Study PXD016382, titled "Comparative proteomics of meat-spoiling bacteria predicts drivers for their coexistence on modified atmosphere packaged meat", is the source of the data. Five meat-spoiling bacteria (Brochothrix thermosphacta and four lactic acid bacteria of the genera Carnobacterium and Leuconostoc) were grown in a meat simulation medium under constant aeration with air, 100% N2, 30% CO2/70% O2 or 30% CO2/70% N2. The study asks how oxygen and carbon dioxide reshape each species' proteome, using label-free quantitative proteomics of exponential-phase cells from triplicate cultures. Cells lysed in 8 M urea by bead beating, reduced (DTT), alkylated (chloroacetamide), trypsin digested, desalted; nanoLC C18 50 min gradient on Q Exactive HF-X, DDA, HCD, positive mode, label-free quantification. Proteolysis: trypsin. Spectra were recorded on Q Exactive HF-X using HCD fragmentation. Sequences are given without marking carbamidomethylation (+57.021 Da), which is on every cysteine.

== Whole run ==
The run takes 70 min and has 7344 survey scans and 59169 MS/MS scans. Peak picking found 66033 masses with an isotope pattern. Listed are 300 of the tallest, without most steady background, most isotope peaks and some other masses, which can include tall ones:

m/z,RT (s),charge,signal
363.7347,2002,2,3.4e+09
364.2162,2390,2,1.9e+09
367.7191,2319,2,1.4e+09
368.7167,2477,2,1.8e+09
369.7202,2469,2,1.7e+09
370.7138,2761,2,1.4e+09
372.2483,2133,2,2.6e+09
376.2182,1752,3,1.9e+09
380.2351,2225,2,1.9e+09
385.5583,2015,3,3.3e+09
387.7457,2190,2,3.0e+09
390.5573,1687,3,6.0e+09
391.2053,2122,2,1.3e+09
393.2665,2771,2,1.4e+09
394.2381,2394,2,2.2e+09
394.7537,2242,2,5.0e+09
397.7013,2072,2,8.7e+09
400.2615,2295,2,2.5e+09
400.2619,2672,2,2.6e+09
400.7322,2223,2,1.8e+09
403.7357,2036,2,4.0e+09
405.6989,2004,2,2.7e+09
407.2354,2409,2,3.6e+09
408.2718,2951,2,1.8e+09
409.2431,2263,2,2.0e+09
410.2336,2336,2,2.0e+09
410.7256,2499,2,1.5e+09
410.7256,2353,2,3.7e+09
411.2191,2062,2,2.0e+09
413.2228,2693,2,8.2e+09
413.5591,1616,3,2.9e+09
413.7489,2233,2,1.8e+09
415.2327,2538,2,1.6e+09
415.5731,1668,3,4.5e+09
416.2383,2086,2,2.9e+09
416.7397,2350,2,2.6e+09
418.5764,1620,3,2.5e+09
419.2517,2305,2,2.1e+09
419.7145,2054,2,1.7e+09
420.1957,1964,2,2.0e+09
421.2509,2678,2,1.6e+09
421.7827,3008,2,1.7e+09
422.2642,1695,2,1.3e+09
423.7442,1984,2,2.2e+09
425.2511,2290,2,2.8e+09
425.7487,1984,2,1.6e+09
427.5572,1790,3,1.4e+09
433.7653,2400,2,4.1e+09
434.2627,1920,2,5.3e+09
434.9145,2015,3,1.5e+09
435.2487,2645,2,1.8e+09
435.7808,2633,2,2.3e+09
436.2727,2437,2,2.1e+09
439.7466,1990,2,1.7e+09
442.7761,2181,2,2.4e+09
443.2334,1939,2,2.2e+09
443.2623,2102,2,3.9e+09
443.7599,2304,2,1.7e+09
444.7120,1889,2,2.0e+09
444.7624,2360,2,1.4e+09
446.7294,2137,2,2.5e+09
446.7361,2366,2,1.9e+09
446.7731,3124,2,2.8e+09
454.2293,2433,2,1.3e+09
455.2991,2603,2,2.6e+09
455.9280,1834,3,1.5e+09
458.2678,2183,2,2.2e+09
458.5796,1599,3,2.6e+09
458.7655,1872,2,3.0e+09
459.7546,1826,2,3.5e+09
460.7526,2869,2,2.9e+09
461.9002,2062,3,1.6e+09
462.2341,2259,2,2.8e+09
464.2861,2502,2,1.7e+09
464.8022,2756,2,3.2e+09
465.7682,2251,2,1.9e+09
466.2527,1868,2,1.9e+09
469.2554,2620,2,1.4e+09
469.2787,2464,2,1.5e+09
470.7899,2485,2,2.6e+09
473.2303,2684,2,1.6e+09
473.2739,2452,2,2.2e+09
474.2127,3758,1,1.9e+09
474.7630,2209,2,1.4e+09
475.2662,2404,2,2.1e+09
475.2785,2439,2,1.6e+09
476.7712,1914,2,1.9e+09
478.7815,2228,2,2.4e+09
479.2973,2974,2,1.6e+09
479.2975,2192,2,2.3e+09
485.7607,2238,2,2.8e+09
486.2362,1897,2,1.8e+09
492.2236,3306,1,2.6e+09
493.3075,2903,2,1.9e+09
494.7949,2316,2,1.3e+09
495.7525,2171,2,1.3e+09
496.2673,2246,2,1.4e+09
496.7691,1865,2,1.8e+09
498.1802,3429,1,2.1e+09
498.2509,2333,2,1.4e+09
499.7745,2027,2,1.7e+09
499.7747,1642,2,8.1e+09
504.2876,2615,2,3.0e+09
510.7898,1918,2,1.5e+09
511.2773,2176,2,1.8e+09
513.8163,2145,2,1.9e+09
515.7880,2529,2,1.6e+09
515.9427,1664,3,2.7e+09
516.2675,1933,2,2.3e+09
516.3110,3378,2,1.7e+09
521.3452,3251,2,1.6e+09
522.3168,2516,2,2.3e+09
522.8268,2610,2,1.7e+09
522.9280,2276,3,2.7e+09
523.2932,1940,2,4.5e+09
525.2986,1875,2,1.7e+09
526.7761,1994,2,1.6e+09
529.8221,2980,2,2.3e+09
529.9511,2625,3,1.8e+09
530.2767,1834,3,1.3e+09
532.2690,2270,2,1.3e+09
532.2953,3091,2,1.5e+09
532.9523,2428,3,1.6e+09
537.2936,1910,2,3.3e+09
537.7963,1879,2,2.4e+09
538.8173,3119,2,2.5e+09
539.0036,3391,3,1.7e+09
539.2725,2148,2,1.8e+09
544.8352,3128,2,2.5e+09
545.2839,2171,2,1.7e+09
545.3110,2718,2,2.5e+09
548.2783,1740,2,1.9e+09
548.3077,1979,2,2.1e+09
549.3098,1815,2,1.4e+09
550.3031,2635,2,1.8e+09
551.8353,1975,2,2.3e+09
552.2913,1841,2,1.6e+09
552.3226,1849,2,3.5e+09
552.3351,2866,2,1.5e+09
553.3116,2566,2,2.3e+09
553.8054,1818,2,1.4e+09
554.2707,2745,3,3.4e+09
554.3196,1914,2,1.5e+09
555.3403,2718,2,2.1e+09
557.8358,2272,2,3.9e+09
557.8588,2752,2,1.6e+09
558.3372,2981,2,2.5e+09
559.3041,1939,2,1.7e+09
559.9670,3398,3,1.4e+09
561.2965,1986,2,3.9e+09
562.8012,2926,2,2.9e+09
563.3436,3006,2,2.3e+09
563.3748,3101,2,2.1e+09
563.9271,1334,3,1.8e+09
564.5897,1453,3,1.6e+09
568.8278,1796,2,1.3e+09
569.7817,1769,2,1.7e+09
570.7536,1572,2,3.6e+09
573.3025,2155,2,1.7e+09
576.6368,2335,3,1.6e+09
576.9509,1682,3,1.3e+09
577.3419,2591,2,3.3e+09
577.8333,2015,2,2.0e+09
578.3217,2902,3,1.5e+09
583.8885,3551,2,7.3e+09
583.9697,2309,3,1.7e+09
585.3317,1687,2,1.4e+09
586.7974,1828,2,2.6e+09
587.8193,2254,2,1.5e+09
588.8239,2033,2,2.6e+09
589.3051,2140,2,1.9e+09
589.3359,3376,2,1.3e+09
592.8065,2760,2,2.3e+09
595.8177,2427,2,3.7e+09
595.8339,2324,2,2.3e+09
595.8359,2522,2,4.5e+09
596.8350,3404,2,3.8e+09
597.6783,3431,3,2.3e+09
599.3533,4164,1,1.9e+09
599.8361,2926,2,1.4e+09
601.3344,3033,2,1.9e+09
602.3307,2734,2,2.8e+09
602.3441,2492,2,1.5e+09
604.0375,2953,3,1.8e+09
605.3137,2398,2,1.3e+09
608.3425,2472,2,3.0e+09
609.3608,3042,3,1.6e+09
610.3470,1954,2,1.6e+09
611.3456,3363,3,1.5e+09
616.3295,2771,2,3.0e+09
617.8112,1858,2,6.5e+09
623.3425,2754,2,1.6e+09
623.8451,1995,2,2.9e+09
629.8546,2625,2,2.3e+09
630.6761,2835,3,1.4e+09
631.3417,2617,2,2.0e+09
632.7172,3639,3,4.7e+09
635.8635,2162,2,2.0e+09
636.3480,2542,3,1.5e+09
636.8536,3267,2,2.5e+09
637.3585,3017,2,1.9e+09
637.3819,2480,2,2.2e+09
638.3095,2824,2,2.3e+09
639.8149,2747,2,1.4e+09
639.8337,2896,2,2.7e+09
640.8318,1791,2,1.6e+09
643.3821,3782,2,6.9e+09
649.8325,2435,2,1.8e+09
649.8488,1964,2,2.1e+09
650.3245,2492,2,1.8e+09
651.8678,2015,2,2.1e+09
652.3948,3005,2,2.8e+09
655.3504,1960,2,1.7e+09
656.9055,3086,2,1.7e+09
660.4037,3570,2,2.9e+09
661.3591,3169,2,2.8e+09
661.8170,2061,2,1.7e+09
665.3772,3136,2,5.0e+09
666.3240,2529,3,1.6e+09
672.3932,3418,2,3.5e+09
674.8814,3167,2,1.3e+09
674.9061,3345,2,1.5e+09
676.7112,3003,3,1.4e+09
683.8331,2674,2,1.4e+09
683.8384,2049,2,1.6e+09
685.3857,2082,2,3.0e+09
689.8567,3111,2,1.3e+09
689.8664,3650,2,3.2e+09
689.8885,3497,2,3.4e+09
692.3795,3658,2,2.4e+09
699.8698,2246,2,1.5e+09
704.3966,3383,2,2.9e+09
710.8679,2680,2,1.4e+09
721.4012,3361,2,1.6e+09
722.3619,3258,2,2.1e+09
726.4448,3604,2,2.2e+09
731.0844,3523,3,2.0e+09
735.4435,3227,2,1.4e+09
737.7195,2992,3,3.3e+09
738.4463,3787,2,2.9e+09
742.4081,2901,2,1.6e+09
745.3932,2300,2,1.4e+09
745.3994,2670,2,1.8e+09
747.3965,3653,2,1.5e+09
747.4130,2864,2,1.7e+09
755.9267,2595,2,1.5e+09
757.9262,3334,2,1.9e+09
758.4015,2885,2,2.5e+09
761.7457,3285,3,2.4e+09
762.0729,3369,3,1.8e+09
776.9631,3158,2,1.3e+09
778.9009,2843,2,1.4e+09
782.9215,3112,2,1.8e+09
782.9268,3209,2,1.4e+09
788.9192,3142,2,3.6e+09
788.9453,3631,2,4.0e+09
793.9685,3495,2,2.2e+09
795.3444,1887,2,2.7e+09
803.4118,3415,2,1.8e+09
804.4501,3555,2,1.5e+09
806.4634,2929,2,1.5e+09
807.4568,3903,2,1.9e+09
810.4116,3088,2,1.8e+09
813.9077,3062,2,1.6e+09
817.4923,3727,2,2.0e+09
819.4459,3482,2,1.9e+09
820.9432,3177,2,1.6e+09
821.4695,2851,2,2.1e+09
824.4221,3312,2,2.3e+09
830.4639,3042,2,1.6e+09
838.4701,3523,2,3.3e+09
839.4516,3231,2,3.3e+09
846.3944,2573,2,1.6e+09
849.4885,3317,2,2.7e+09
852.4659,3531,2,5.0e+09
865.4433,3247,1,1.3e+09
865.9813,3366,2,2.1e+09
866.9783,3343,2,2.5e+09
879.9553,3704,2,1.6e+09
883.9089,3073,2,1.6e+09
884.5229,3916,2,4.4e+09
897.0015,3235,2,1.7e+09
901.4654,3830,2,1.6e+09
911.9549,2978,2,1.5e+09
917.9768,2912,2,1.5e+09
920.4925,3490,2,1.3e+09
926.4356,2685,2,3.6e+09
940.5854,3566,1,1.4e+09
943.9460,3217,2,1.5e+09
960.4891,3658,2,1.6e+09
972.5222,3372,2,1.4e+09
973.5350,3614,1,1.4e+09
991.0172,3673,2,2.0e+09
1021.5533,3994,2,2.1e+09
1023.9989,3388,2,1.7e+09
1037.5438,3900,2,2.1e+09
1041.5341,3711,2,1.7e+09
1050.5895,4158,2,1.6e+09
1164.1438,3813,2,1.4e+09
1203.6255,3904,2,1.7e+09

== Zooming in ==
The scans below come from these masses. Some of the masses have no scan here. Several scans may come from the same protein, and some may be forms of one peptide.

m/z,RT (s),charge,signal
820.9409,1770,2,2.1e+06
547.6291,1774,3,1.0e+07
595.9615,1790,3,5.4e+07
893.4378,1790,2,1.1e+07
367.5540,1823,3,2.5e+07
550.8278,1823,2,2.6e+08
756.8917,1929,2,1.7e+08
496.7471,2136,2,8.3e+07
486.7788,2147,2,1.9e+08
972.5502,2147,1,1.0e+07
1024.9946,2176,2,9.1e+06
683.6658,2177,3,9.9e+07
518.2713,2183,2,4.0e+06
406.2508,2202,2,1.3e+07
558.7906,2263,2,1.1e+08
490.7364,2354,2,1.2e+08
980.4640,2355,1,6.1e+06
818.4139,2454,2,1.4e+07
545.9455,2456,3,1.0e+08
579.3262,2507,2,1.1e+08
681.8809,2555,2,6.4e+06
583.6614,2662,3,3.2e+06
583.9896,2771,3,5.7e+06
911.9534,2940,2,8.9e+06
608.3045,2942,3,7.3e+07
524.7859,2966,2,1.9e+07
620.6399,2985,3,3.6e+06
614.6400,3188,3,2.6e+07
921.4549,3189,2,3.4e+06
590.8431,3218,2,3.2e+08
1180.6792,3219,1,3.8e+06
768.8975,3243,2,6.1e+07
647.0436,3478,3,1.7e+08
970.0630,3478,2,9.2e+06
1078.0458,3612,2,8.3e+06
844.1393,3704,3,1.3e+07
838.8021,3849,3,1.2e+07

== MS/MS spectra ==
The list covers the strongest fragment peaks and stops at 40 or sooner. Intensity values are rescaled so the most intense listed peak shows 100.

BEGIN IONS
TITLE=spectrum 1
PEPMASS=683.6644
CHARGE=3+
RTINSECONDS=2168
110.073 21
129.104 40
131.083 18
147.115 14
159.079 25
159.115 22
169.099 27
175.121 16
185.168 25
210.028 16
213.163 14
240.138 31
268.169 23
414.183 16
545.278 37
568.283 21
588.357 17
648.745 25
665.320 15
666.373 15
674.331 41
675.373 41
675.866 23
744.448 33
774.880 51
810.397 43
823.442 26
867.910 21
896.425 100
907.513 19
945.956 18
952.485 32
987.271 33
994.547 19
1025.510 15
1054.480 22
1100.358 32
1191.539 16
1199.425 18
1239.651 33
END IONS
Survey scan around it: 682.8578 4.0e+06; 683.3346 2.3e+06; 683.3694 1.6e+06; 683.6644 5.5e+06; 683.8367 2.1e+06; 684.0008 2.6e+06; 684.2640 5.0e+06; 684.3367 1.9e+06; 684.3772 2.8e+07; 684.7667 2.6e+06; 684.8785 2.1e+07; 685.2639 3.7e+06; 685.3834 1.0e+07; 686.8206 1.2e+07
Identified fragments: 110.07 (imm. H), 129.10 (y1-H2O), 131.08 (a2), 147.12 (y1), 159.08 (b2), 240.14 (b3-H2O), 665.32 (y6), 774.88 (y15^2), 810.40 (y16^2), 867.91 (y17^2), 896.43 (y18^2), 945.96 (y19^2), 1054.48 (y11), 1191.54 (y12)
Ranked matches:
#1 ASVGDAPIFHGSGSTETSNSK: 90%
Source protein: PTS fructose transporter subunit IIC (CNY62_08395, A0A291BZ62)
Apparently also in the isolation window: KGSTSYGVASALAR, 2+, precursor 684.38. Ions: 175.12 (y1), 588.36 (y6), 744.45 (y8), 907.51 (y9), 994.55 (y10), 1239.65 (y13)

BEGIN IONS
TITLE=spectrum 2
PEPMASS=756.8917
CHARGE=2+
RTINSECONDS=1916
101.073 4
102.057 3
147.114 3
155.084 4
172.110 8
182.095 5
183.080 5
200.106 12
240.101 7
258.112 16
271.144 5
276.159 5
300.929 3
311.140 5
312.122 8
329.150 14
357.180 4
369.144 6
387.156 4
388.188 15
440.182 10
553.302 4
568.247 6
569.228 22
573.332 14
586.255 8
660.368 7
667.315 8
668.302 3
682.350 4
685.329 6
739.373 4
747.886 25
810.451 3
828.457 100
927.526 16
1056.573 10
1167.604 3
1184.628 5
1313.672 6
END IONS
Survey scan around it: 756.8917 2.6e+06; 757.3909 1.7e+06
Identified fragments: 101.07 (a1), 102.06 (imm. E), 147.11 (y1), 172.11 (a2), 182.10 (b2-H2O), 183.08 (b2-NH3), 200.11 (b2), 240.10 (int. EQ-H2O), 258.11 (int. EQ), 276.16 (y2), 311.14 (b3-H2O), 312.12 (b3-NH3), 329.15 (b3), 357.18 (int. QEV), 369.14 (int. EQE-H2O), 387.16 (int. EQE), 440.18 (b4-NH3), 553.30 (int. PASPTV), 568.25 (b5-H2O), 569.23 (b5-NH3), 573.33 (y5), 586.26 (b5), 660.37 (y6), 667.32 (b6-H2O), 668.30 (b6-NH3), 685.33 (b6), 747.89 (precursor-H2O^2), 810.45 (y8-H2O), 828.46 (y8), 927.53 (y9), 1056.57 (y10), 1167.60 (y11-NH3), 1184.63 (y11), 1313.67 (y12)
Ranked matches:
#1 QAEQEVPASPTVEK: 99%
Source protein: PTS fructose transporter subunit IIC (CNY62_08395, A0A291BZ62)

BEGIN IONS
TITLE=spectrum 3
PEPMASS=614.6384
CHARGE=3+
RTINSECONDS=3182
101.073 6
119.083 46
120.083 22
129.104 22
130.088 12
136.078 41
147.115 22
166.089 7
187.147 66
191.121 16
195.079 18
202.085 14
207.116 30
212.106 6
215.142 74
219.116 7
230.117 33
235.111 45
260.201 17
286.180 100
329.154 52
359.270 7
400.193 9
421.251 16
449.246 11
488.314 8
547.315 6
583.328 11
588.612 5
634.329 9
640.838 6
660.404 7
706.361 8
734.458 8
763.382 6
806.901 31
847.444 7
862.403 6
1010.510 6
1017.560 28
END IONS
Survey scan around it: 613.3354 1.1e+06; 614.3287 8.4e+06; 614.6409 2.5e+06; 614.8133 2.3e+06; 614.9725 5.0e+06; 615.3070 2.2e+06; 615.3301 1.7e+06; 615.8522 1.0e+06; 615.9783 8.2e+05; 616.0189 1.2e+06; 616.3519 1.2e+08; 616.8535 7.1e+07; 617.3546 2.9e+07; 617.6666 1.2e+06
Identified fragments: 101.07 (imm. Q), 120.08 (imm. F), 129.10 (y1-H2O), 130.09 (y1-NH3), 147.12 (y1), 212.11 (b2-H2O), 230.12 (b2), 260.20 (y2), 359.27 (y3), 488.31 (y4), 583.33 (y10^2), 640.84 (y11^2), 706.36 (y12^2), 734.46 (y6), 763.38 (y13^2), 806.90 (y14^2)
Ranked matches:
#1 TQSNMDGMDKFVEVLK: 99%
Source protein: Phosphopentomutase (deoB, A0A1D2KBN2)

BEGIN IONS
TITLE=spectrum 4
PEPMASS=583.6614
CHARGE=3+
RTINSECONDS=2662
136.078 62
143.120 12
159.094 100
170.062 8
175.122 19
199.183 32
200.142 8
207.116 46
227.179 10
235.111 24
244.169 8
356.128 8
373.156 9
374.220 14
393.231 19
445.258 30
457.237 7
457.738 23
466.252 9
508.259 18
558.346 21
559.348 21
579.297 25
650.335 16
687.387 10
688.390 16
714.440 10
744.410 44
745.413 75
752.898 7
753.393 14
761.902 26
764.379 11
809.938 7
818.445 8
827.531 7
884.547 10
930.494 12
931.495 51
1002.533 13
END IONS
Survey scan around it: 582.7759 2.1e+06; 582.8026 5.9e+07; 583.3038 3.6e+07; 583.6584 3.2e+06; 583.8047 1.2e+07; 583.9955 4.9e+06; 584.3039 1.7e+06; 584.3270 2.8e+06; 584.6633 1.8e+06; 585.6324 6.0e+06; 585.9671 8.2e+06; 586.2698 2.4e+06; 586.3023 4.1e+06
Identified fragments: 136.08 (imm. Y), 175.12 (y1), 199.18 (a2), 227.18 (b2), 393.23 (y3), 508.26 (y4), 579.30 (y5), 650.34 (y6), 714.44 (b6), 752.90 (y14-H2O^2), 753.39 (y14-NH3^2), 761.90 (y14^2), 764.38 (y7), 809.94 (y15-NH3^2), 818.45 (y15^2), 827.53 (b7), 884.55 (b8)
Ranked matches:
#1 IIARPYLGTNAADFAR: 99%
Source protein: Phosphopentomutase (deoB, A0A1D2KBN2)
Apparently also in the isolation window: YAWGEIAAQR, 2+, precursor 582.80. Ions: 235.11 (b2), 374.22 (y3), 445.26 (y4), 558.35 (y5), 687.39 (y6), 744.41 (y7), 930.49 (y8)

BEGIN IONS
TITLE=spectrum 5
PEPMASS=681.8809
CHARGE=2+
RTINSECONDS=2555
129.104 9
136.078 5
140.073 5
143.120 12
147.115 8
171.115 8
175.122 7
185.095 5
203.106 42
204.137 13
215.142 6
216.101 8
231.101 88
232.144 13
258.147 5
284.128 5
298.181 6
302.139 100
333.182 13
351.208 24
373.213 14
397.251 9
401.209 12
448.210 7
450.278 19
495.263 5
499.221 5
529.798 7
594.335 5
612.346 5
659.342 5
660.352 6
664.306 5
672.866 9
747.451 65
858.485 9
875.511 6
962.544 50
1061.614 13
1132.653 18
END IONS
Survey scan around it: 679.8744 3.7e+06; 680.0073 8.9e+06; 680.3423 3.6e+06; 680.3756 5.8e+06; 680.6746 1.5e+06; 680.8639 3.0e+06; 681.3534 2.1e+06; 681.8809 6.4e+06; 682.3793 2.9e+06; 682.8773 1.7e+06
Identified fragments: 129.10 (y1-H2O), 143.12 (int. AV-CO), 147.12 (y1), 171.12 (int. AV), 203.11 (a2), 204.14 (y2), 216.10 (int. SQ), 231.10 (b2), 258.15 (int. AVS), 284.13 (b3-H2O), 298.18 (int. PTV), 302.14 (b3), 351.21 (y3), 373.21 (a4), 397.25 (int. PTVV), 401.21 (b4), 450.28 (y4), 672.87 (precursor-H2O^2), 747.45 (y7), 858.49 (y8-NH3), 875.51 (y8), 962.54 (y9), 1061.61 (y10), 1132.65 (y11)
Ranked matches:
#1 TEAVSQPTVVFGK: 90%
Source protein: PTS fructose transporter subunit IIC (CNY62_08395, A0A291BZ62)

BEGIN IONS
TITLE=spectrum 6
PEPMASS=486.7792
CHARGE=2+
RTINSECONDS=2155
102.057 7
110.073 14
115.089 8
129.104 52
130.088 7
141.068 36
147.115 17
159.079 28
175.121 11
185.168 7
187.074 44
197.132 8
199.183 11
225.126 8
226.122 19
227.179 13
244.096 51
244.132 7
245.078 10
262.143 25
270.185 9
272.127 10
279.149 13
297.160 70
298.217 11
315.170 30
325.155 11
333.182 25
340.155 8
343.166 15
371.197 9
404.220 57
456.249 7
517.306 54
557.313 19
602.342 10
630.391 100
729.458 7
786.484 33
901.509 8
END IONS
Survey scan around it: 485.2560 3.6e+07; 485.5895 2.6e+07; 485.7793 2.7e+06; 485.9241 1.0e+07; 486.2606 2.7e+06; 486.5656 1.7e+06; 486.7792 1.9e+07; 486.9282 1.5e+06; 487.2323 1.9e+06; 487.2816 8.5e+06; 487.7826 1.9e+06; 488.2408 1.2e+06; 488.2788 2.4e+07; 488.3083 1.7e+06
Identified fragments: 129.10 (y1-H2O), 130.09 (y1-NH3), 147.12 (y1), 159.08 (a2), 187.07 (b2), 199.18 (int. II-CO), 227.18 (int. II), 244.10 (b3), 244.13 (y2-H2O), 262.14 (y2), 270.19 (int. GVI), 272.13 (int. DGV), 298.22 (int. IIA), 315.17 (y3-H2O), 325.16 (b4-H2O), 333.18 (y3), 343.17 (b4), 371.20 (int. IAAD), 404.22 (y4), 456.25 (b5), 517.31 (y5), 630.39 (y6), 729.46 (y7), 786.48 (y8), 901.51 (y9)
Ranked matches:
#1 ADGVIIAADK: 99%
Source protein: PTS fructose transporter subunit IIC (CNY62_08395, A0A291BZ62)

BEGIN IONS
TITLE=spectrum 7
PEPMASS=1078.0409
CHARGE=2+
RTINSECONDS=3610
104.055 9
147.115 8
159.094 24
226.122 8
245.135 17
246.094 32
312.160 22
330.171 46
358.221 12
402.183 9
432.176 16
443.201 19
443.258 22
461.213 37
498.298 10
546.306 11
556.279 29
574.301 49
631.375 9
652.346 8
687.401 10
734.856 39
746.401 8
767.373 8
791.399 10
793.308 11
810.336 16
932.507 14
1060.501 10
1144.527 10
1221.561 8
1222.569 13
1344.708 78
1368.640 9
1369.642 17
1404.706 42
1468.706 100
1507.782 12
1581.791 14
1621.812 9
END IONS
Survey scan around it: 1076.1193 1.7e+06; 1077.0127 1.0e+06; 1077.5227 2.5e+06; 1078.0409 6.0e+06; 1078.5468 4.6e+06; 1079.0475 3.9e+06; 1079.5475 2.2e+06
Identified fragments: 104.06 (imm. M), 147.12 (y1), 226.12 (int. PQ), 245.14 (int. LM), 312.16 (b3-H2O), 330.17 (b3), 358.22 (int. LML), 443.26 (b4), 461.21 (int. SELM), 546.31 (a5), 574.30 (b5), 652.35 (y6), 734.86 (y13^2), 767.37 (y7), 791.40 (y14^2), 1144.53 (y10), 1404.71 (y13-CH4SO), 1468.71 (y13), 1581.79 (y14)
Ranked matches:
#1 ISELMLPQVM[Oxidation]VMDMTATTK: 60%
#2 ISELMLPQVMVM[Oxidation]DMTATTK: 30%
Source protein: PTS fructose transporter subunit IIC (CNY62_08395, A0A291BZ62)

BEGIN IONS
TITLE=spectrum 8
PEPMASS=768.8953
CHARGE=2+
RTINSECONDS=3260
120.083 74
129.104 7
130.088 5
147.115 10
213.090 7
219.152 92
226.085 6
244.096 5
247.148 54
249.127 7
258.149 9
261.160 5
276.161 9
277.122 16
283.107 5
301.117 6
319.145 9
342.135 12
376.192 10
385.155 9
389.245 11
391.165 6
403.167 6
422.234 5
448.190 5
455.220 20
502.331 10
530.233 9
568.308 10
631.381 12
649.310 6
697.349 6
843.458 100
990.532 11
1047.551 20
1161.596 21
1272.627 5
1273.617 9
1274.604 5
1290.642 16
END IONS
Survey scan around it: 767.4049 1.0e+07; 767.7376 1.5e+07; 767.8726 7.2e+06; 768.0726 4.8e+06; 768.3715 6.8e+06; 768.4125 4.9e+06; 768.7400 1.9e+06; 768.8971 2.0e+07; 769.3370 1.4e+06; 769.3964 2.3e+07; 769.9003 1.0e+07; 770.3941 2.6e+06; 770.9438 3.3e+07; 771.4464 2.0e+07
Identified fragments: 120.08 (imm. F), 129.10 (y1-H2O), 130.09 (y1-NH3), 147.12 (y1), 213.09 (int. PD), 219.15 (a2), 226.09 (int. EN-H2O), 244.10 (int. EN), 247.15 (b2), 249.13 (int. FE-CO), 258.15 (y2-H2O), 276.16 (y2), 277.12 (int. FE), 283.11 (int. ENG-H2O), 301.12 (int. ENG), 319.15 (int. NGF), 342.14 (int. PDE), 376.19 (b3), 389.25 (y3), 391.17 (int. FEN), 422.23 (y7^2), 448.19 (int. FENG), 455.22 (int. PDEL), 502.33 (y4), 530.23 (b5-NH3), 568.31 (int. PDELI), 631.38 (y5), 697.35 (int. PDELIE), 843.46 (y7), 990.53 (y8), 1047.55 (y9), 1161.60 (y10), 1272.63 (y11-H2O), 1273.62 (y11-NH3), 1290.64 (y11)
Ranked matches:
#1 VFENGFPDELIEK: 99%
Source protein: Phosphopentomutase (deoB, A0A1D2KBN2)

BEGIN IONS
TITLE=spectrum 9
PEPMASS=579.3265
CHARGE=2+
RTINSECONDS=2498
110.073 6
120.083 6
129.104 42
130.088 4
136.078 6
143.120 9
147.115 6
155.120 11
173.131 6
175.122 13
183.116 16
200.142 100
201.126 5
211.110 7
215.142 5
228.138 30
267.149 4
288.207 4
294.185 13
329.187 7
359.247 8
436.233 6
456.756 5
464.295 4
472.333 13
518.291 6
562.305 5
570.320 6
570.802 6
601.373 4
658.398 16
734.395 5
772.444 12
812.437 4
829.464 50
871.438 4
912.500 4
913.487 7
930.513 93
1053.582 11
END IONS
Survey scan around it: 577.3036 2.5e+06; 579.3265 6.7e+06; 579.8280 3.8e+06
Identified fragments: 175.12 (y1), 200.14 (a2), 211.11 (b2-NH3), 215.14 (int. LT), 228.14 (b2), 288.21 (y2), 329.19 (b3), 359.25 (y3), 456.76 (y9-H2O^2), 472.33 (y4), 570.32 (precursor-H2O^2), 601.37 (y5), 658.40 (y6), 772.44 (y7), 812.44 (y8-NH3), 829.46 (y8), 912.50 (y9-H2O), 913.49 (y9-NH3), 930.51 (y9)
Ranked matches:
#1 NLTGNGELALR: 99%
Source protein: Phosphopentomutase (deoB, A0A1D2KBN2)

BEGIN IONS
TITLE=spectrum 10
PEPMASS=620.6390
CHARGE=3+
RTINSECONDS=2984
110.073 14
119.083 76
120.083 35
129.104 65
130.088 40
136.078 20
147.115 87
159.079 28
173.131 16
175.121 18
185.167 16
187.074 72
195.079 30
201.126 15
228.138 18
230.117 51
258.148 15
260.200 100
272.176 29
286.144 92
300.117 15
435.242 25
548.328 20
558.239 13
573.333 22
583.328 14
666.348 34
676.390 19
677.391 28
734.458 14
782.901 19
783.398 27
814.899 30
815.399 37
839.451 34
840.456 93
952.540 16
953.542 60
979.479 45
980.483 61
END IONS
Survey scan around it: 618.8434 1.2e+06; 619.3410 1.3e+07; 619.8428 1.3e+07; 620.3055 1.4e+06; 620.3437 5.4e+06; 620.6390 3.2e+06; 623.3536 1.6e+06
Identified fragments: 120.08 (imm. F), 129.10 (y1-H2O), 130.09 (y1-NH3), 147.12 (y1), 230.12 (b2), 260.20 (y2), 583.33 (y10^2), 734.46 (y6), 782.90 (y14-CH4SO^2), 783.40 (y14-CH4SO^2 iso1), 814.90 (y14^2), 815.40 (y14^2 iso1)
Ranked matches:
#1 TQSNM[Oxidation]DGMDKFVEVLK with an M+2 precursor: 80%
#2 TQSNMDGM[Oxidation]DKFVEVLK with an M+2 precursor: 5%
#3 something else: 15%
Source protein: Phosphopentomutase (deoB, A0A1D2KBN2)

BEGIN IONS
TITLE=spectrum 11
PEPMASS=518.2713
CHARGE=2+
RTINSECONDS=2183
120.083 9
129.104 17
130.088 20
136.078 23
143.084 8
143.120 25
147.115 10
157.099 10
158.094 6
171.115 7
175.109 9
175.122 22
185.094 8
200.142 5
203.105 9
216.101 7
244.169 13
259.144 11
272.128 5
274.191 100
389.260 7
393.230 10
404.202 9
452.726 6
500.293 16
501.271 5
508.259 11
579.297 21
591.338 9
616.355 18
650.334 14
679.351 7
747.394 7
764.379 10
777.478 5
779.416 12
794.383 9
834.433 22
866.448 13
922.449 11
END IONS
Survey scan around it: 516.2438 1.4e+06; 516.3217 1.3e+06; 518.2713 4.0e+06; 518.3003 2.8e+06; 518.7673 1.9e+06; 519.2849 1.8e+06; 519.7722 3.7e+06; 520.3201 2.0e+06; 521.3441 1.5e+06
Relative to scan 4, this peptide measures about 713.43 Da lighter. The peaks in common include scan 4's y1, y3, y4, y5, y6 and y7. Shifted by that mass: that scan's b8 to 171.12 (b2 here).
Identified fragments: 120.08 (imm. F), 143.12 (a2), 158.09 (y1-NH3), 171.12 (b2), 175.12 (y1), 244.17 (a3), 393.23 (y3), 452.73 (y9-H2O^2), 508.26 (y4), 579.30 (y5), 650.33 (y6), 764.38 (y7), 922.45 (y9)
Ranked matches:
#1 LGTNAADFAR: 99%
Source protein: Phosphopentomutase (deoB, A0A1D2KBN2)

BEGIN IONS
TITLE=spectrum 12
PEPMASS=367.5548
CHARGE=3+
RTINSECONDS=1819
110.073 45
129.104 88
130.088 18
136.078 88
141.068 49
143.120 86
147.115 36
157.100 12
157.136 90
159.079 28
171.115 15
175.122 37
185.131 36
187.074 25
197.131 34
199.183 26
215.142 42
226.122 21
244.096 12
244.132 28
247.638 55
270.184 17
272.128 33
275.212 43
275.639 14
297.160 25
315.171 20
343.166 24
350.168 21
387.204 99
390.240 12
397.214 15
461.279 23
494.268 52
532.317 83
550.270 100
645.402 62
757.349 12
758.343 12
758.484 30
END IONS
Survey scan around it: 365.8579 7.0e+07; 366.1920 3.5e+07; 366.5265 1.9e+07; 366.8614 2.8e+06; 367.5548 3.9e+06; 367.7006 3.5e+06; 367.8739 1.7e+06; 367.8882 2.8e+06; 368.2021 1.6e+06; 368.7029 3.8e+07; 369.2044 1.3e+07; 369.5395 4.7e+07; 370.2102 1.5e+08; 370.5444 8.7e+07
Relative to scan 6, this peptide measures about 128.10 Da heavier. The peaks in common include scan 6's b2, b3, b4 and y1. Shifted by that mass: that scan's y2 to 390.24 (y3 here), y3 to 461.28 (y4 here), y4 to 532.32 (y5 here), y5 to 645.40 (y6 here), y6 to 758.48 (y7 here).
Identified fragments: 129.10 (y1-H2O), 130.09 (y1-NH3), 147.12 (y1), 159.08 (a2), 187.07 (b2), 244.10 (b3), 270.18 (int. GVI), 272.13 (int. DGV), 275.21 (y2), 315.17 (a4), 343.17 (b4), 390.24 (y3), 461.28 (y4), 532.32 (y5), 645.40 (y6), 758.48 (y7)
Ranked matches:
#1 ADGVIIAADKK: 99%
Source protein: PTS fructose transporter subunit IIC (CNY62_08395, A0A291BZ62)

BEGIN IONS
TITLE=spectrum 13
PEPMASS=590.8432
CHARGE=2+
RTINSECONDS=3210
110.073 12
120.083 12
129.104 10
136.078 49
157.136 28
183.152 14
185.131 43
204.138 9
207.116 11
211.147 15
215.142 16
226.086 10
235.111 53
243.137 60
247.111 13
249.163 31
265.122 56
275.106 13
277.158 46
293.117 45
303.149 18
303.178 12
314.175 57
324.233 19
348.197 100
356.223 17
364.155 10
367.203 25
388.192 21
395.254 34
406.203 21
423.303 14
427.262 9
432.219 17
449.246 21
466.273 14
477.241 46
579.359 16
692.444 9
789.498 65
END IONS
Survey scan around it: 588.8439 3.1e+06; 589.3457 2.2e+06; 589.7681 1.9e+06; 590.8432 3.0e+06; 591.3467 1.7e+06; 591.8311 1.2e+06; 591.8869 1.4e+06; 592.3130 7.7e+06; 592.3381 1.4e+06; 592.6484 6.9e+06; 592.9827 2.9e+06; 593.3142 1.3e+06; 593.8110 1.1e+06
Identified fragments: 129.10 (y1-H2O), 136.08 (imm. Y), 204.14 (y2), 265.12 (a2), 275.11 (b2-H2O), 293.12 (b2), 324.23 (int. PLL), 367.20 (y3), 395.25 (y7^2), 423.30 (int. VPLL), 449.25 (y4-NH3), 466.27 (y4), 579.36 (y5), 692.44 (y6), 789.50 (y7)
Ranked matches:
#1 EYVPLLVYGK: 99%
Source protein: Phosphopentomutase (deoB, A0A1D2KBN2)

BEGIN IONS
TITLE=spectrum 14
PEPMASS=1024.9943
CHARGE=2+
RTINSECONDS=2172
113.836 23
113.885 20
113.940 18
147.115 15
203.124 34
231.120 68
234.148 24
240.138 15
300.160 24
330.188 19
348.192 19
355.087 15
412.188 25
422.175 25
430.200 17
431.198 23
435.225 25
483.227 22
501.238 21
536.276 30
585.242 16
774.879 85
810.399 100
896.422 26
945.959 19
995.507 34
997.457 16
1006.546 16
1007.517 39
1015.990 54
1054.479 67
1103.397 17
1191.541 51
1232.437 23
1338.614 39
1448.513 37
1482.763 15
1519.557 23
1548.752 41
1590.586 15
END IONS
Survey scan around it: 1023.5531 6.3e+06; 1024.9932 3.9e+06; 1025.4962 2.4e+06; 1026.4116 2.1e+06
Same neutral mass as scan 1, at another charge and at about the same time. The peaks in common include that scan's y1, y11, y12, y15^2, y16^2, y18^2 and y19^2.
Identified fragments: 147.12 (y1), 234.15 (y2), 240.14 (b3-H2O), 348.19 (y3), 412.19 (b5-H2O), 430.20 (b5), 435.23 (y4), 483.23 (b6-H2O), 501.24 (b6), 536.28 (y5), 774.88 (y15^2), 810.40 (y16^2), 896.42 (y18^2), 945.96 (y19^2), 995.51 (b10), 997.46 (y10), 1015.99 (precursor-H2O^2), 1054.48 (y11), 1191.54 (y12), 1338.61 (y13), 1548.75 (y15)
Ranked matches:
#1 ASVGDAPIFHGSGSTETSNSK: 99%
Source protein: PTS fructose transporter subunit IIC (CNY62_08395, A0A291BZ62)
Apparently also in the isolation window: VMVEAASEEDCENYCDK, 2+, precursor 1024.91. Ions: 231.12 (b2), 330.19 (b3), 422.18 (y3), 585.24 (y4), 1103.40 (y8), 1232.44 (y9), 1448.51 (y11), 1519.56 (y12), 1590.59 (y13)

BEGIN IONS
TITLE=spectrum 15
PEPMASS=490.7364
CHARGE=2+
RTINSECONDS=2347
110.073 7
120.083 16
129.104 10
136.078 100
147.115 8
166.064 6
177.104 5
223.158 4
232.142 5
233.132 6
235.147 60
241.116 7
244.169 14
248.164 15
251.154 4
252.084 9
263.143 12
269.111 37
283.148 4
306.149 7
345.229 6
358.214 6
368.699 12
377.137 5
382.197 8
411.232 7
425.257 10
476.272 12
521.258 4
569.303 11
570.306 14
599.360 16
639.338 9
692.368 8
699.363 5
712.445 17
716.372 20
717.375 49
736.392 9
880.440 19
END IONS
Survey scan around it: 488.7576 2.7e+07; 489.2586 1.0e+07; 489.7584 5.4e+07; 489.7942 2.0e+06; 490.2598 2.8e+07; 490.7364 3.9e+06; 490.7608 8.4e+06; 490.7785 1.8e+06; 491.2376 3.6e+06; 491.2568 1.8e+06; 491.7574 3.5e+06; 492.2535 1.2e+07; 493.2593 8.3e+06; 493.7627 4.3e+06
Identified fragments: 136.08 (imm. Y), 232.14 (y2), 345.23 (y3), 368.70 (y6^2), 476.27 (y4), 639.34 (y5), 736.39 (y6)
Ranked matches:
#1 EDPYMLGR: 99%
Source protein: Phosphopentomutase (deoB, A0A1D2KBN2)

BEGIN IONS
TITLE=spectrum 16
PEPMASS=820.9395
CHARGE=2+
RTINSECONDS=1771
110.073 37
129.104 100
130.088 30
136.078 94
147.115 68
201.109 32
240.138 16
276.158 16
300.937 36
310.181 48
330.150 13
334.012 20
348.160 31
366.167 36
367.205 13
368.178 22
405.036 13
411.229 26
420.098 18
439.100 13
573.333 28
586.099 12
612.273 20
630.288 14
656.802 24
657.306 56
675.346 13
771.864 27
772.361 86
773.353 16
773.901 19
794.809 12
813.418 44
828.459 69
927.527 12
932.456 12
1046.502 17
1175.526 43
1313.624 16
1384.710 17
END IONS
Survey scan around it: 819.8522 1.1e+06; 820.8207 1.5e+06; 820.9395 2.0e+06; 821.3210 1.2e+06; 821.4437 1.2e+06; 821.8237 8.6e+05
Against scan 2, this peptide measures about 128.10 Da heavier. Recurring here: scan 2's y1, y2, y5, y8 and y9. Moved by the same mass: that scan's b6 to 813.42 (b7 here).
Identified fragments: 129.10 (y1-H2O), 130.09 (y1-NH3), 147.12 (y1), 240.14 (b2-NH3), 276.16 (y2), 573.33 (y5), 813.42 (b7), 828.46 (y8), 927.53 (y9), 1384.71 (y13)
Ranked matches:
#1 KQAEQEVPASPTVEK: 90%
Source protein: PTS fructose transporter subunit IIC (CNY62_08395, A0A291BZ62)

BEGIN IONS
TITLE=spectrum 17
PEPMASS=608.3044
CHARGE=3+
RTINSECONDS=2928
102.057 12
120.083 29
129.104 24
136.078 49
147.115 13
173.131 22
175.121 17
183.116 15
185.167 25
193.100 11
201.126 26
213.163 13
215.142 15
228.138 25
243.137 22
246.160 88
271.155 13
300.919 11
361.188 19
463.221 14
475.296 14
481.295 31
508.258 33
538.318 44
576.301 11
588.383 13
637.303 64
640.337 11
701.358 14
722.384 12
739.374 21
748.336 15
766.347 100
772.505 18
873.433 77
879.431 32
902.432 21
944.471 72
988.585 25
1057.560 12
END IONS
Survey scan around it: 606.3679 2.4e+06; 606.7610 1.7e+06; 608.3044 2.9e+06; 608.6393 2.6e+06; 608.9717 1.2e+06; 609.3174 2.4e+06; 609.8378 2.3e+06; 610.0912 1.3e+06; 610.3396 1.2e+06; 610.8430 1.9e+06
Identified fragments: 102.06 (imm. E), 120.08 (imm. F), 136.08 (imm. Y), 175.12 (y1), 215.14 (int. LE-CO), 243.14 (int. LE), 246.16 (y2), 271.16 (b2), 361.19 (y3), 481.30 (b4), 508.26 (y4), 538.32 (b5), 637.30 (y5), 748.34 (y6-H2O), 766.35 (y6), 873.43 (b8), 879.43 (y7), 944.47 (b9), 1057.56 (b10)
Ranked matches:
#1 RNPIGYGDALEEFDAR: 99%
Source protein: Phosphopentomutase (deoB, A0A1D2KBN2)
Apparently also in the isolation window: LNSEALITNLK, 2+, precursor 608.36. Ions: 147.12 (y1), 228.14 (b2), 475.30 (y4), 588.38 (y5), 772.51 (y7), 988.59 (y9)

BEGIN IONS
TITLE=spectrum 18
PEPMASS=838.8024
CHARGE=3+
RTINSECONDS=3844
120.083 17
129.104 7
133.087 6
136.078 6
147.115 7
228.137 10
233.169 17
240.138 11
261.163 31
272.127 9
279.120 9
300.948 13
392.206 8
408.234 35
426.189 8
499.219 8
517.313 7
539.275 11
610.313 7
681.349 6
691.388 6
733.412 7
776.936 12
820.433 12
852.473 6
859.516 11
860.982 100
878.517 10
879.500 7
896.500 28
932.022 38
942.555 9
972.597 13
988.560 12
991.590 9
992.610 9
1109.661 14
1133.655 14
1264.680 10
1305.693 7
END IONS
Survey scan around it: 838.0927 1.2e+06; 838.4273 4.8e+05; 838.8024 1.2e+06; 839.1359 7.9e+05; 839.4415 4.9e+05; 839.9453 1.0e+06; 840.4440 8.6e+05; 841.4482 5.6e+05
Identified fragments: 120.08 (imm. F), 233.17 (a2), 240.14 (int. AAP), 261.16 (b2), 279.12 (int. FM), 392.21 (int. FMI), 408.23 (b3), 426.19 (int. FFM), 499.22 (int. PASGAD), 517.31 (y5), 539.28 (b4), 733.41 (y14^2), 776.94 (y15^2), 852.47 (y17-NH3^2), 859.52 (y8), 860.98 (y17^2), 896.50 (y18^2), 932.02 (y19^2), 972.60 (y9), 988.56 (y20^2), 1109.66 (y10)
Ranked matches:
#1 LFFMIAAPASGADLHLQTIAALSR: 99%
Source protein: PTS fructose transporter subunit IIC (CNY62_08395, A0A291BZ62)
Apparently also in the isolation window: GVDAAMSLLEMAQLTK, 2+, precursor 839.44. Ions: 147.12 (y1), 272.13 (b3), 691.39 (y6), 820.43 (y7), 1264.68 (y11)

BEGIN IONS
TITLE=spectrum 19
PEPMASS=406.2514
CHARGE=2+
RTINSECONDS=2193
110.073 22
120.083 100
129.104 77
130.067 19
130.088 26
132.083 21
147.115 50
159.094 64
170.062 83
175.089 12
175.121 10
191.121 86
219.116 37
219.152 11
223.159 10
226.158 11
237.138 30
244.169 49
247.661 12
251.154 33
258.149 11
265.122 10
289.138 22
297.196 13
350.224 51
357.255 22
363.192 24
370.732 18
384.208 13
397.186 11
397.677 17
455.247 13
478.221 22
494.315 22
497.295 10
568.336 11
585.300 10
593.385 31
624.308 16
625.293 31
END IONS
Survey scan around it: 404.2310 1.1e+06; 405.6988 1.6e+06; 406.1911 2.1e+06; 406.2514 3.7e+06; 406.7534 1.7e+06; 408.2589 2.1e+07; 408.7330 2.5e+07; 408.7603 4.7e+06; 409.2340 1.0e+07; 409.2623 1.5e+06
Identified fragments: 110.07 (imm. H), 120.08 (imm. F), 129.10 (y1-H2O), 130.09 (y1-NH3), 147.12 (y1), 191.12 (a2), 219.12 (b2), 223.16 (int. HL-CO), 226.16 (y2-H2O), 237.14 (int. VH), 244.17 (y2), 247.66 (y4^2), 251.15 (int. HL), 297.20 (y5^2), 350.22 (int. VHL), 357.26 (y3), 370.73 (y6^2), 384.21 (int. FVH), 455.25 (b4), 494.32 (y4), 497.30 (int. FVHL), 568.34 (b5), 593.39 (y5)
Ranked matches:
#1 AFVHLPK: 99%
Source protein: PTS fructose transporter subunit IIC (CNY62_08395, A0A291BZ62)

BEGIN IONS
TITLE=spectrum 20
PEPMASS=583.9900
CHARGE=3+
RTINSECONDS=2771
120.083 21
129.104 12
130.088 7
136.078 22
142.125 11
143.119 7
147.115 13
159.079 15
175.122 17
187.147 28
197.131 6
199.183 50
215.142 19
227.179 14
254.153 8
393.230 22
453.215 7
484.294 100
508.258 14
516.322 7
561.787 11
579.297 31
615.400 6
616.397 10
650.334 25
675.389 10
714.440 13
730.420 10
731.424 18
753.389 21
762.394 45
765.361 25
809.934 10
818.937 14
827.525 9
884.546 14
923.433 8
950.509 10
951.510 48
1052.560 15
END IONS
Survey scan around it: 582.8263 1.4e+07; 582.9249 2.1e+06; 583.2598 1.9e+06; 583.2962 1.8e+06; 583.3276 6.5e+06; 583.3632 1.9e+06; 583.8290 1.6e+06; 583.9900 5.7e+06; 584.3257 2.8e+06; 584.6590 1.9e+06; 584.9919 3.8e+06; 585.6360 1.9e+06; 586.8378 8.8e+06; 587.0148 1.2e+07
Relative to scan 4, the neutral mass is about 0.99 Da heavier. The peaks in common include scan 4's b6, b7, b8, y1, y3, y4, y5 and y6. Shifted by that mass, divided by the ion's charge: that scan's y7 to 765.36, y14^2 to 762.39, y15^2 to 818.94.
Identified fragments: 120.08 (imm. F), 136.08 (imm. Y), 159.08 (int. GT), 175.12 (y1), 199.18 (a2), 227.18 (b2), 393.23 (y3), 453.22 (y9-H2O^2), 484.29 (b9-H2O^2), 508.26 (y4), 579.30 (y5), 650.33 (y6), 714.44 (b6), 753.39 (y14-H2O^2), 762.39 (y14^2), 765.36 (y7), 809.93 (y15-H2O^2), 818.94 (y15^2), 827.53 (b7), 884.55 (b8), 923.43 (y9)
Ranked matches:
#1 IIARPYLGTN[Deamidated]AADFAR: 99%
Source protein: Phosphopentomutase (deoB, A0A1D2KBN2)

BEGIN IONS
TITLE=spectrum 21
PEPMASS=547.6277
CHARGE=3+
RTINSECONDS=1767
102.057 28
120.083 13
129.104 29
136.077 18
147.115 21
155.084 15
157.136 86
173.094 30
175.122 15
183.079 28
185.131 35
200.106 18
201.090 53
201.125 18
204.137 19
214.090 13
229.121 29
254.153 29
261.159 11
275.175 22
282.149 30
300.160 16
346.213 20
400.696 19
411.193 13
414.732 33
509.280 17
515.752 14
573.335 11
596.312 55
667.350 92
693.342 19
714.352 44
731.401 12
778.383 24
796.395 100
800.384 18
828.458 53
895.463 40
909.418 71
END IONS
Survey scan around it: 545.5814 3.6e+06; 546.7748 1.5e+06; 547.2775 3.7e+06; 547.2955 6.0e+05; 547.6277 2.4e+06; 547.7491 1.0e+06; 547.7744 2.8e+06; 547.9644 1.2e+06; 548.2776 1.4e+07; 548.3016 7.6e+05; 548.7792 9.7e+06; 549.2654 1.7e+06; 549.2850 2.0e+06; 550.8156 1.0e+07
The same neutral mass as scan 16, in a different charge state and at about the same time. Recurring here: that scan's y1, y5 and y8.
Identified fragments: 102.06 (imm. E), 120.08 (b2-H2O^2), 129.10 (y1-H2O), 147.12 (y1), 414.73 (y8^2), 573.34 (y5), 714.35 (b6), 731.40 (y7), 796.40 (b7-NH3), 828.46 (y8)
Ranked matches:
#1 KQAEQEVPASPTVEK: 90%
Source protein: PTS fructose transporter subunit IIC (CNY62_08395, A0A291BZ62)

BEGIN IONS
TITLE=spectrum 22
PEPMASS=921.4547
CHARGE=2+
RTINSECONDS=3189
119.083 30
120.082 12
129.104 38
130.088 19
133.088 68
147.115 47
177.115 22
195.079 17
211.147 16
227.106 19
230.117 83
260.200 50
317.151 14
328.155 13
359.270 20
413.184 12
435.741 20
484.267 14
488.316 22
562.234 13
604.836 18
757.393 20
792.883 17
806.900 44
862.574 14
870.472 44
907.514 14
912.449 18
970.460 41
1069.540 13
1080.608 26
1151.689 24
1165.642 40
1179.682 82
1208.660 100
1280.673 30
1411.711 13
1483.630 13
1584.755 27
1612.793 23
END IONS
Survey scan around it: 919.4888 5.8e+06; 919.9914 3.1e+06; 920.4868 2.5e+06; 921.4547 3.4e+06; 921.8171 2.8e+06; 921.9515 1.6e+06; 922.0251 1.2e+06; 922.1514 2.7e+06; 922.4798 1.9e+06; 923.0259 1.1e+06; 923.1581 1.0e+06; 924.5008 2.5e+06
Same neutral mass as scan 3, in a different charge state and at about the same time. Recurring here: that scan's b2, y1, y2, y3, y4 and y14^2.
Identified fragments: 120.08 (imm. F), 129.10 (y1-H2O), 130.09 (y1-NH3), 147.12 (y1), 230.12 (b2), 260.20 (y2), 317.15 (b3), 359.27 (y3), 413.18 (b4-H2O), 488.32 (y4), 562.23 (b5), 806.90 (y14^2), 912.45 (precursor-H2O^2), 1165.64 (y10), 1280.67 (y11), 1411.71 (y12), 1483.63 (b13), 1612.79 (y14)
Ranked matches:
#1 TQSNMDGMDKFVEVLK: 99%
Source protein: Phosphopentomutase (deoB, A0A1D2KBN2)

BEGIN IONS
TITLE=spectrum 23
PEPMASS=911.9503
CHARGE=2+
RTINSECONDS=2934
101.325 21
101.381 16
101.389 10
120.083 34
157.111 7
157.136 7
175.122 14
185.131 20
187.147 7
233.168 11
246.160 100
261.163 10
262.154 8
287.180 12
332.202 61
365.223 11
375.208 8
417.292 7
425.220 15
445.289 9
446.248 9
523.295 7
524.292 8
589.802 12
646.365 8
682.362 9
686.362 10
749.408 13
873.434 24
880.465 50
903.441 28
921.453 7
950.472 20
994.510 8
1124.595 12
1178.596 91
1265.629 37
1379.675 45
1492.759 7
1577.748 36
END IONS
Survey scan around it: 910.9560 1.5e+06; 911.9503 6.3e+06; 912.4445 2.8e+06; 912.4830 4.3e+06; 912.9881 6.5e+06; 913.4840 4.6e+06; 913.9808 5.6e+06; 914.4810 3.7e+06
Same neutral mass as scan 17, at another charge and at about the same time. The peaks in common include that scan's b8, y1 and y2.
Identified fragments: 120.08 (imm. F), 157.11 (y1-H2O), 175.12 (y1), 246.16 (y2), 873.43 (b8), 903.44 (precursor-NH3^2), 950.47 (y8), 1577.75 (b14)
Ranked matches:
#1 RNPIGYGDALEEFDAR: 60%
#2 something else: 40%
Source protein: Phosphopentomutase (deoB, A0A1D2KBN2), if the peptide is right
Apparently also in the isolation window: EFNVEANVGDPQVSYR, 2+, precursor 912.44. Ions: 425.22 (y3), 524.29 (y4), 749.41 (y6), 921.45 (y8)

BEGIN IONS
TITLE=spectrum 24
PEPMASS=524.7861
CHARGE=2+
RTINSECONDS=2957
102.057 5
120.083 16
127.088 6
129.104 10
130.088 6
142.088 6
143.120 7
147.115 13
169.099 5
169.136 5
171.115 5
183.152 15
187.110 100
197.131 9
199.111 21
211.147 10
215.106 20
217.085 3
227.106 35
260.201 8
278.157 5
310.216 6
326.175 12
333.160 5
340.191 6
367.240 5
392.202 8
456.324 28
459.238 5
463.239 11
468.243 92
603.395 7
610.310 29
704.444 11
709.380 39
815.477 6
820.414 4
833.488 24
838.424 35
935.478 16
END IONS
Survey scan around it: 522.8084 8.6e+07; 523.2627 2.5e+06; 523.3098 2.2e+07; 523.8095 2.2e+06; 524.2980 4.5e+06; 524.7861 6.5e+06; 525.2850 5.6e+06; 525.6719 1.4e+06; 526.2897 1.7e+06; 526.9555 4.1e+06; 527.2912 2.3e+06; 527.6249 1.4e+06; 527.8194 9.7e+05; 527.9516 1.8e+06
Identified fragments: 102.06 (imm. E), 120.08 (imm. F), 129.10 (y1-H2O), 130.09 (y1-NH3), 147.12 (y1), 183.15 (a2), 199.11 (int. PE-CO), 211.15 (b2), 227.11 (int. PE), 278.16 (y2), 326.18 (int. PEV), 333.16 (int. FAN), 340.19 (b3), 392.20 (y3), 459.24 (y8-H2O^2), 463.24 (y4), 468.24 (y8^2), 610.31 (y5), 709.38 (y6), 820.41 (y7-H2O), 838.42 (y7), 935.48 (y8)
Ranked matches:
#1 LPEVFANMK: 99%
Source protein: Phosphopentomutase (deoB, A0A1D2KBN2)
Apparently also in the isolation window: DVETFPVIK, 2+, precursor 524.30. Ions: 215.11 (b2), 260.20 (y2), 456.32 (y4), 603.40 (y5), 704.44 (y6), 833.49 (y7)

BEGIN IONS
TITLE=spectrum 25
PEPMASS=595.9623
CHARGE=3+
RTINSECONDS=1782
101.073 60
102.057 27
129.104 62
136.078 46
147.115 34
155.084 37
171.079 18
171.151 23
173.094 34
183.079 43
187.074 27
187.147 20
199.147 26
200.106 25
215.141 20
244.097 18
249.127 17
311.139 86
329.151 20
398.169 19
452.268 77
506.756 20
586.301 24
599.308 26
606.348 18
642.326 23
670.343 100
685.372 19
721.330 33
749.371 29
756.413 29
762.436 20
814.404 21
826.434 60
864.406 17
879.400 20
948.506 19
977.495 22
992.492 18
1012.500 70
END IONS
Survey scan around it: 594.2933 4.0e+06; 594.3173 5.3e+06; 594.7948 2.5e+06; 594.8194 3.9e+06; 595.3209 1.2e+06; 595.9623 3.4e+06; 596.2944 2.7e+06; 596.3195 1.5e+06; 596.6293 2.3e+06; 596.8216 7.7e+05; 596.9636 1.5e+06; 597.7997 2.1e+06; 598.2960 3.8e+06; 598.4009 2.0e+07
Identified fragments: 101.07 (imm. Q), 102.06 (a1), 129.10 (y1-H2O), 147.12 (y1), 173.09 (a2), 183.08 (b2-H2O), 187.07 (int. GE), 200.11 (int. AQ), 244.10 (int. GEG), 311.14 (b3-H2O), 329.15 (b3), 398.17 (b4-H2O), 452.27 (y4), 506.76 (y10^2), 599.31 (y5), 606.35 (y6-CH4SO), 642.33 (y13^2), 670.34 (y6), 762.44 (y8-CH4SO), 826.43 (y8), 948.51 (y10-CH4SO), 1012.50 (y10)
Ranked matches:
#1 EAQSSTGIGEGVAM[Oxidation]PHAK: 90%
Source protein: PTS fructose transporter subunit IIC (CNY62_08395, A0A291BZ62)

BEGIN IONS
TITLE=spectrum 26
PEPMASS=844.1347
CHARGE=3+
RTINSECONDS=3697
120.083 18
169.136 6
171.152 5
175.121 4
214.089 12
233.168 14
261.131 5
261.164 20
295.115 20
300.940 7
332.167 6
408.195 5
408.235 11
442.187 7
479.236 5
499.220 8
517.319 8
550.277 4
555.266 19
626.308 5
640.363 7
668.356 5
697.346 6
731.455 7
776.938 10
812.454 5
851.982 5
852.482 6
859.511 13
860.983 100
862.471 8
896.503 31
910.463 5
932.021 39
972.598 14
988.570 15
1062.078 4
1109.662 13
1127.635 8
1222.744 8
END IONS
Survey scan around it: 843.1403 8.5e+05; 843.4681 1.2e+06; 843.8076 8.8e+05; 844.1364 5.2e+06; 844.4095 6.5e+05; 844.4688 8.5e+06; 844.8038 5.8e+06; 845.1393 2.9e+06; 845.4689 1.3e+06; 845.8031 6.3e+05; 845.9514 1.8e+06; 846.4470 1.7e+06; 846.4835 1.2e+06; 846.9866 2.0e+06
Against scan 18, this peptide measures about 16.00 Da heavier. Shared peaks include that scan's y8, y9, y10, y15^2, y17^2, y18^2, y19^2 and y20^2. Moved by the same mass: that scan's b4 to 555.27.
Identified fragments: 120.08 (imm. F), 175.12 (y1), 233.17 (a2), 261.13 (int. M[Oxidation]I), 261.16 (b2), 295.12 (int. FM[Oxidation]), 332.17 (int. M[Oxidation]IA), 408.24 (b3), 442.19 (int. FFM[Oxidation]), 479.24 (int. FM[Oxidation]IA), 499.22 (int. PASGAD), 517.32 (y5), 555.27 (b4), 640.36 (a5), 668.36 (b5), 731.46 (y7), 776.94 (y15^2), 812.45 (y16^2), 851.98 (y17-H2O^2), 852.48 (y17-H2O^2 iso1), 859.51 (y8), 860.98 (y17^2), 896.50 (y18^2), 932.02 (y19^2), 972.60 (y9), 988.57 (y20^2), 1062.08 (y21^2), 1109.66 (y10), 1222.74 (y11)
Ranked matches:
#1 LFFM[Oxidation]IAAPASGADLHLQTIAALSR: 99%
Source protein: PTS fructose transporter subunit IIC (CNY62_08395, A0A291BZ62)

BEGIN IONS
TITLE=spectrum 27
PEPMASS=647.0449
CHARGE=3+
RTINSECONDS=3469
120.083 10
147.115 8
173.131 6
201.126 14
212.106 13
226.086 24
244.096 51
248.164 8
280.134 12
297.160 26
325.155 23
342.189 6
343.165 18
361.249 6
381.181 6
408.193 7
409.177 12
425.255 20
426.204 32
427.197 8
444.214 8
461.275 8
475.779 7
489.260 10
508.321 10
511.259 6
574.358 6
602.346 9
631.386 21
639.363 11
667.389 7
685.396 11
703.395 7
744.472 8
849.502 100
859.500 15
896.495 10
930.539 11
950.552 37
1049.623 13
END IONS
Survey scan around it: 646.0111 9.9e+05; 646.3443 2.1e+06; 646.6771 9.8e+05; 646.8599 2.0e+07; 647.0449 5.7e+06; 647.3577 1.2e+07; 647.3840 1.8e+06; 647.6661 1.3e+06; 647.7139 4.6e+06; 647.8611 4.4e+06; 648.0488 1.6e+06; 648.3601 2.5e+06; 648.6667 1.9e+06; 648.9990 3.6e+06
Identified fragments: 147.12 (y1), 297.16 (b3-H2O), 461.28 (y4), 511.26 (int. PNLAD), 574.36 (y5), 631.39 (y6), 667.39 (b7-H2O), 685.40 (b7), 744.47 (y7), 859.50 (y8), 896.50 (b9), 930.54 (y9)
Ranked matches:
#1 EKGGLTVPNLADLGLSNIK: 99%
Source protein: Phosphopentomutase (deoB, A0A1D2KBN2)

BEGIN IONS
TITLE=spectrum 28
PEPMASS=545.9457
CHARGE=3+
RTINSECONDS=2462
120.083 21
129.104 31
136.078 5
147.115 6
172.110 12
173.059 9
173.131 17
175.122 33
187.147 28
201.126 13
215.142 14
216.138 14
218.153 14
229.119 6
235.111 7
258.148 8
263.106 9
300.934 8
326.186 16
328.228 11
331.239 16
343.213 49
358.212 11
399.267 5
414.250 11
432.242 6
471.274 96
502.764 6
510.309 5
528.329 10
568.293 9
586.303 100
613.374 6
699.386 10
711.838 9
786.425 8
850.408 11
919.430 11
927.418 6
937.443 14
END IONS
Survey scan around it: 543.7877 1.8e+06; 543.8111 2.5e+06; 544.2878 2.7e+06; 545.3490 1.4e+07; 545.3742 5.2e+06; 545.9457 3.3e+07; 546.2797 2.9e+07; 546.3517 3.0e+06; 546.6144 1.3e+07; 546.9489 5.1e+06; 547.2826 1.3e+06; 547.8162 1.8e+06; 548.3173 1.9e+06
Identified fragments: 120.08 (imm. F), 172.11 (y3^2), 173.06 (int. DG), 173.13 (int. SL-CO), 175.12 (y1), 201.13 (int. SL), 216.14 (b2), 235.11 (int. DF-CO), 258.15 (int. TGV), 263.11 (int. DF), 326.19 (y3-NH3), 343.21 (y3), 414.25 (y4), 471.27 (y5), 568.29 (y6-H2O), 586.30 (y6), 699.39 (y7), 786.43 (y8), 850.41 (b8), 919.43 (b9-H2O), 937.44 (b9)
Ranked matches:
#1 SKTGVDFDSLDGAPAR: 99%
Source protein: PTS fructose transporter subunit IIC (CNY62_08395, A0A291BZ62)

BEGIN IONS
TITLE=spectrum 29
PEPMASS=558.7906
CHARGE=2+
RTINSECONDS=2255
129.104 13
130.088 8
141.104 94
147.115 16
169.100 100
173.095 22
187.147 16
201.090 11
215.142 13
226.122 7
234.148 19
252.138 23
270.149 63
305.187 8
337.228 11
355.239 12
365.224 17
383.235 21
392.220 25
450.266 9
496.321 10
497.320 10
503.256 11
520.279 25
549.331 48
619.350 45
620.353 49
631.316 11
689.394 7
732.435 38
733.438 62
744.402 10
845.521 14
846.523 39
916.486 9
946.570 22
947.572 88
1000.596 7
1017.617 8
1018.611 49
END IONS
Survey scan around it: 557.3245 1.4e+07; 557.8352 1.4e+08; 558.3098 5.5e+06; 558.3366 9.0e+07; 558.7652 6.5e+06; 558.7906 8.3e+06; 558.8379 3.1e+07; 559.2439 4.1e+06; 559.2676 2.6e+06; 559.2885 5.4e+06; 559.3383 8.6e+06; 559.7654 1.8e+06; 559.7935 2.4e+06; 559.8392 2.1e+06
Identified fragments: 129.10 (y1-H2O), 130.09 (y1-NH3), 147.12 (y1), 173.10 (a2), 201.09 (b2), 631.32 (y5), 744.40 (y6), 916.49 (y8)
Ranked matches:
#1 AETALGYYTK: 90%
Source protein: Phosphopentomutase (deoB, A0A1D2KBN2)

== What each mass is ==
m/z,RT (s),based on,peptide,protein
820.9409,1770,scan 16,KQAEQEVPASPTVEK,PTS fructose transporter subunit IIC (A0A291BZ62)
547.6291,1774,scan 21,KQAEQEVPASPTVEK,PTS fructose transporter subunit IIC (A0A291BZ62)
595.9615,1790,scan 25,EAQSSTGIGEGVAM[Oxidation]PHAK,PTS fructose transporter subunit IIC (A0A291BZ62)
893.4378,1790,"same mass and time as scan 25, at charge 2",EAQSSTGIGEGVAM[Oxidation]PHAK,PTS fructose transporter subunit IIC (A0A291BZ62)
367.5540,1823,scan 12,ADGVIIAADKK,PTS fructose transporter subunit IIC (A0A291BZ62)
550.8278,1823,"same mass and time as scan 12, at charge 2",ADGVIIAADKK,PTS fructose transporter subunit IIC (A0A291BZ62)
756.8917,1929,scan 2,QAEQEVPASPTVEK,PTS fructose transporter subunit IIC (A0A291BZ62)
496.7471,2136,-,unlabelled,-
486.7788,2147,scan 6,ADGVIIAADK,PTS fructose transporter subunit IIC (A0A291BZ62)
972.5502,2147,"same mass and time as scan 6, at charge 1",ADGVIIAADK,PTS fructose transporter subunit IIC (A0A291BZ62)
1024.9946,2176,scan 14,ASVGDAPIFHGSGSTETSNSK,PTS fructose transporter subunit IIC (A0A291BZ62)
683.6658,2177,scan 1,ASVGDAPIFHGSGSTETSNSK,PTS fructose transporter subunit IIC (A0A291BZ62)
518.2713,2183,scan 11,LGTNAADFAR,deoB
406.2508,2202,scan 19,AFVHLPK,PTS fructose transporter subunit IIC (A0A291BZ62)
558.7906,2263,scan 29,AETALGYYTK,deoB
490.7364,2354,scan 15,EDPYMLGR,deoB
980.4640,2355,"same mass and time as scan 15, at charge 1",EDPYMLGR,deoB
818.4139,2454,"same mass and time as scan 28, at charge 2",SKTGVDFDSLDGAPAR,PTS fructose transporter subunit IIC (A0A291BZ62)
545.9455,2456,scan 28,SKTGVDFDSLDGAPAR,PTS fructose transporter subunit IIC (A0A291BZ62)
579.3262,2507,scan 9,NLTGNGELALR,deoB
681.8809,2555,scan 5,TEAVSQPTVVFGK,PTS fructose transporter subunit IIC (A0A291BZ62)
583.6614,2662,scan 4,IIARPYLGTNAADFAR,deoB
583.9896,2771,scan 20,IIARPYLGTN[Deamidated]AADFAR,deoB
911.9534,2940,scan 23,RNPIGYGDALEEFDAR (uncertain),"deoB, if the peptide is right"
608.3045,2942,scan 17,RNPIGYGDALEEFDAR,deoB
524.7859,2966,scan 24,LPEVFANMK,deoB
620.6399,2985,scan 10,TQSNM[Oxidation]DGMDKFVEVLK with an M+2 precursor (site uncertain),deoB
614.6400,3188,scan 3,TQSNMDGMDKFVEVLK,deoB
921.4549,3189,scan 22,TQSNMDGMDKFVEVLK,deoB
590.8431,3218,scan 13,EYVPLLVYGK,deoB
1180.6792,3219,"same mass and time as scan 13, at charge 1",EYVPLLVYGK,deoB
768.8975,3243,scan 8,VFENGFPDELIEK,deoB
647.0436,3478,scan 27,EKGGLTVPNLADLGLSNIK,deoB
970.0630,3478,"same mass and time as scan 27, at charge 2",EKGGLTVPNLADLGLSNIK,deoB
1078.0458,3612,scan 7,ISELMLPQVM[Oxidation]VMDMTATTK (site uncertain),PTS fructose transporter subunit IIC (A0A291BZ62)
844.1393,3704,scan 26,LFFM[Oxidation]IAAPASGADLHLQTIAALSR,PTS fructose transporter subunit IIC (A0A291BZ62)
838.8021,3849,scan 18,LFFMIAAPASGADLHLQTIAALSR,PTS fructose transporter subunit IIC (A0A291BZ62)

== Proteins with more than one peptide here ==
- Scans 1, 2, 5, 6, 7, 12, 14, 16, 18, 19, 21, 25, 26 and 28: 11 peptides of PTS fructose transporter subunit IIC (CNY62_08395, A0A291BZ62). These scans cover residues 3-21, 52-122, 149-163, 223-233, 263-283 and 404-410 of its 628 residues.
- Scans 3, 4, 8, 9, 10, 11, 13, 15, 17, 20, 22, 24, 27 and 29: 11 peptides of Phosphopentomutase (deoB, A0A1D2KBN2). These scans cover residues 41-59, 67-76, 104-116, 187-210, 258-273, 295-319 and 344-364 of its 394 residues. Scan 23 may belong here too.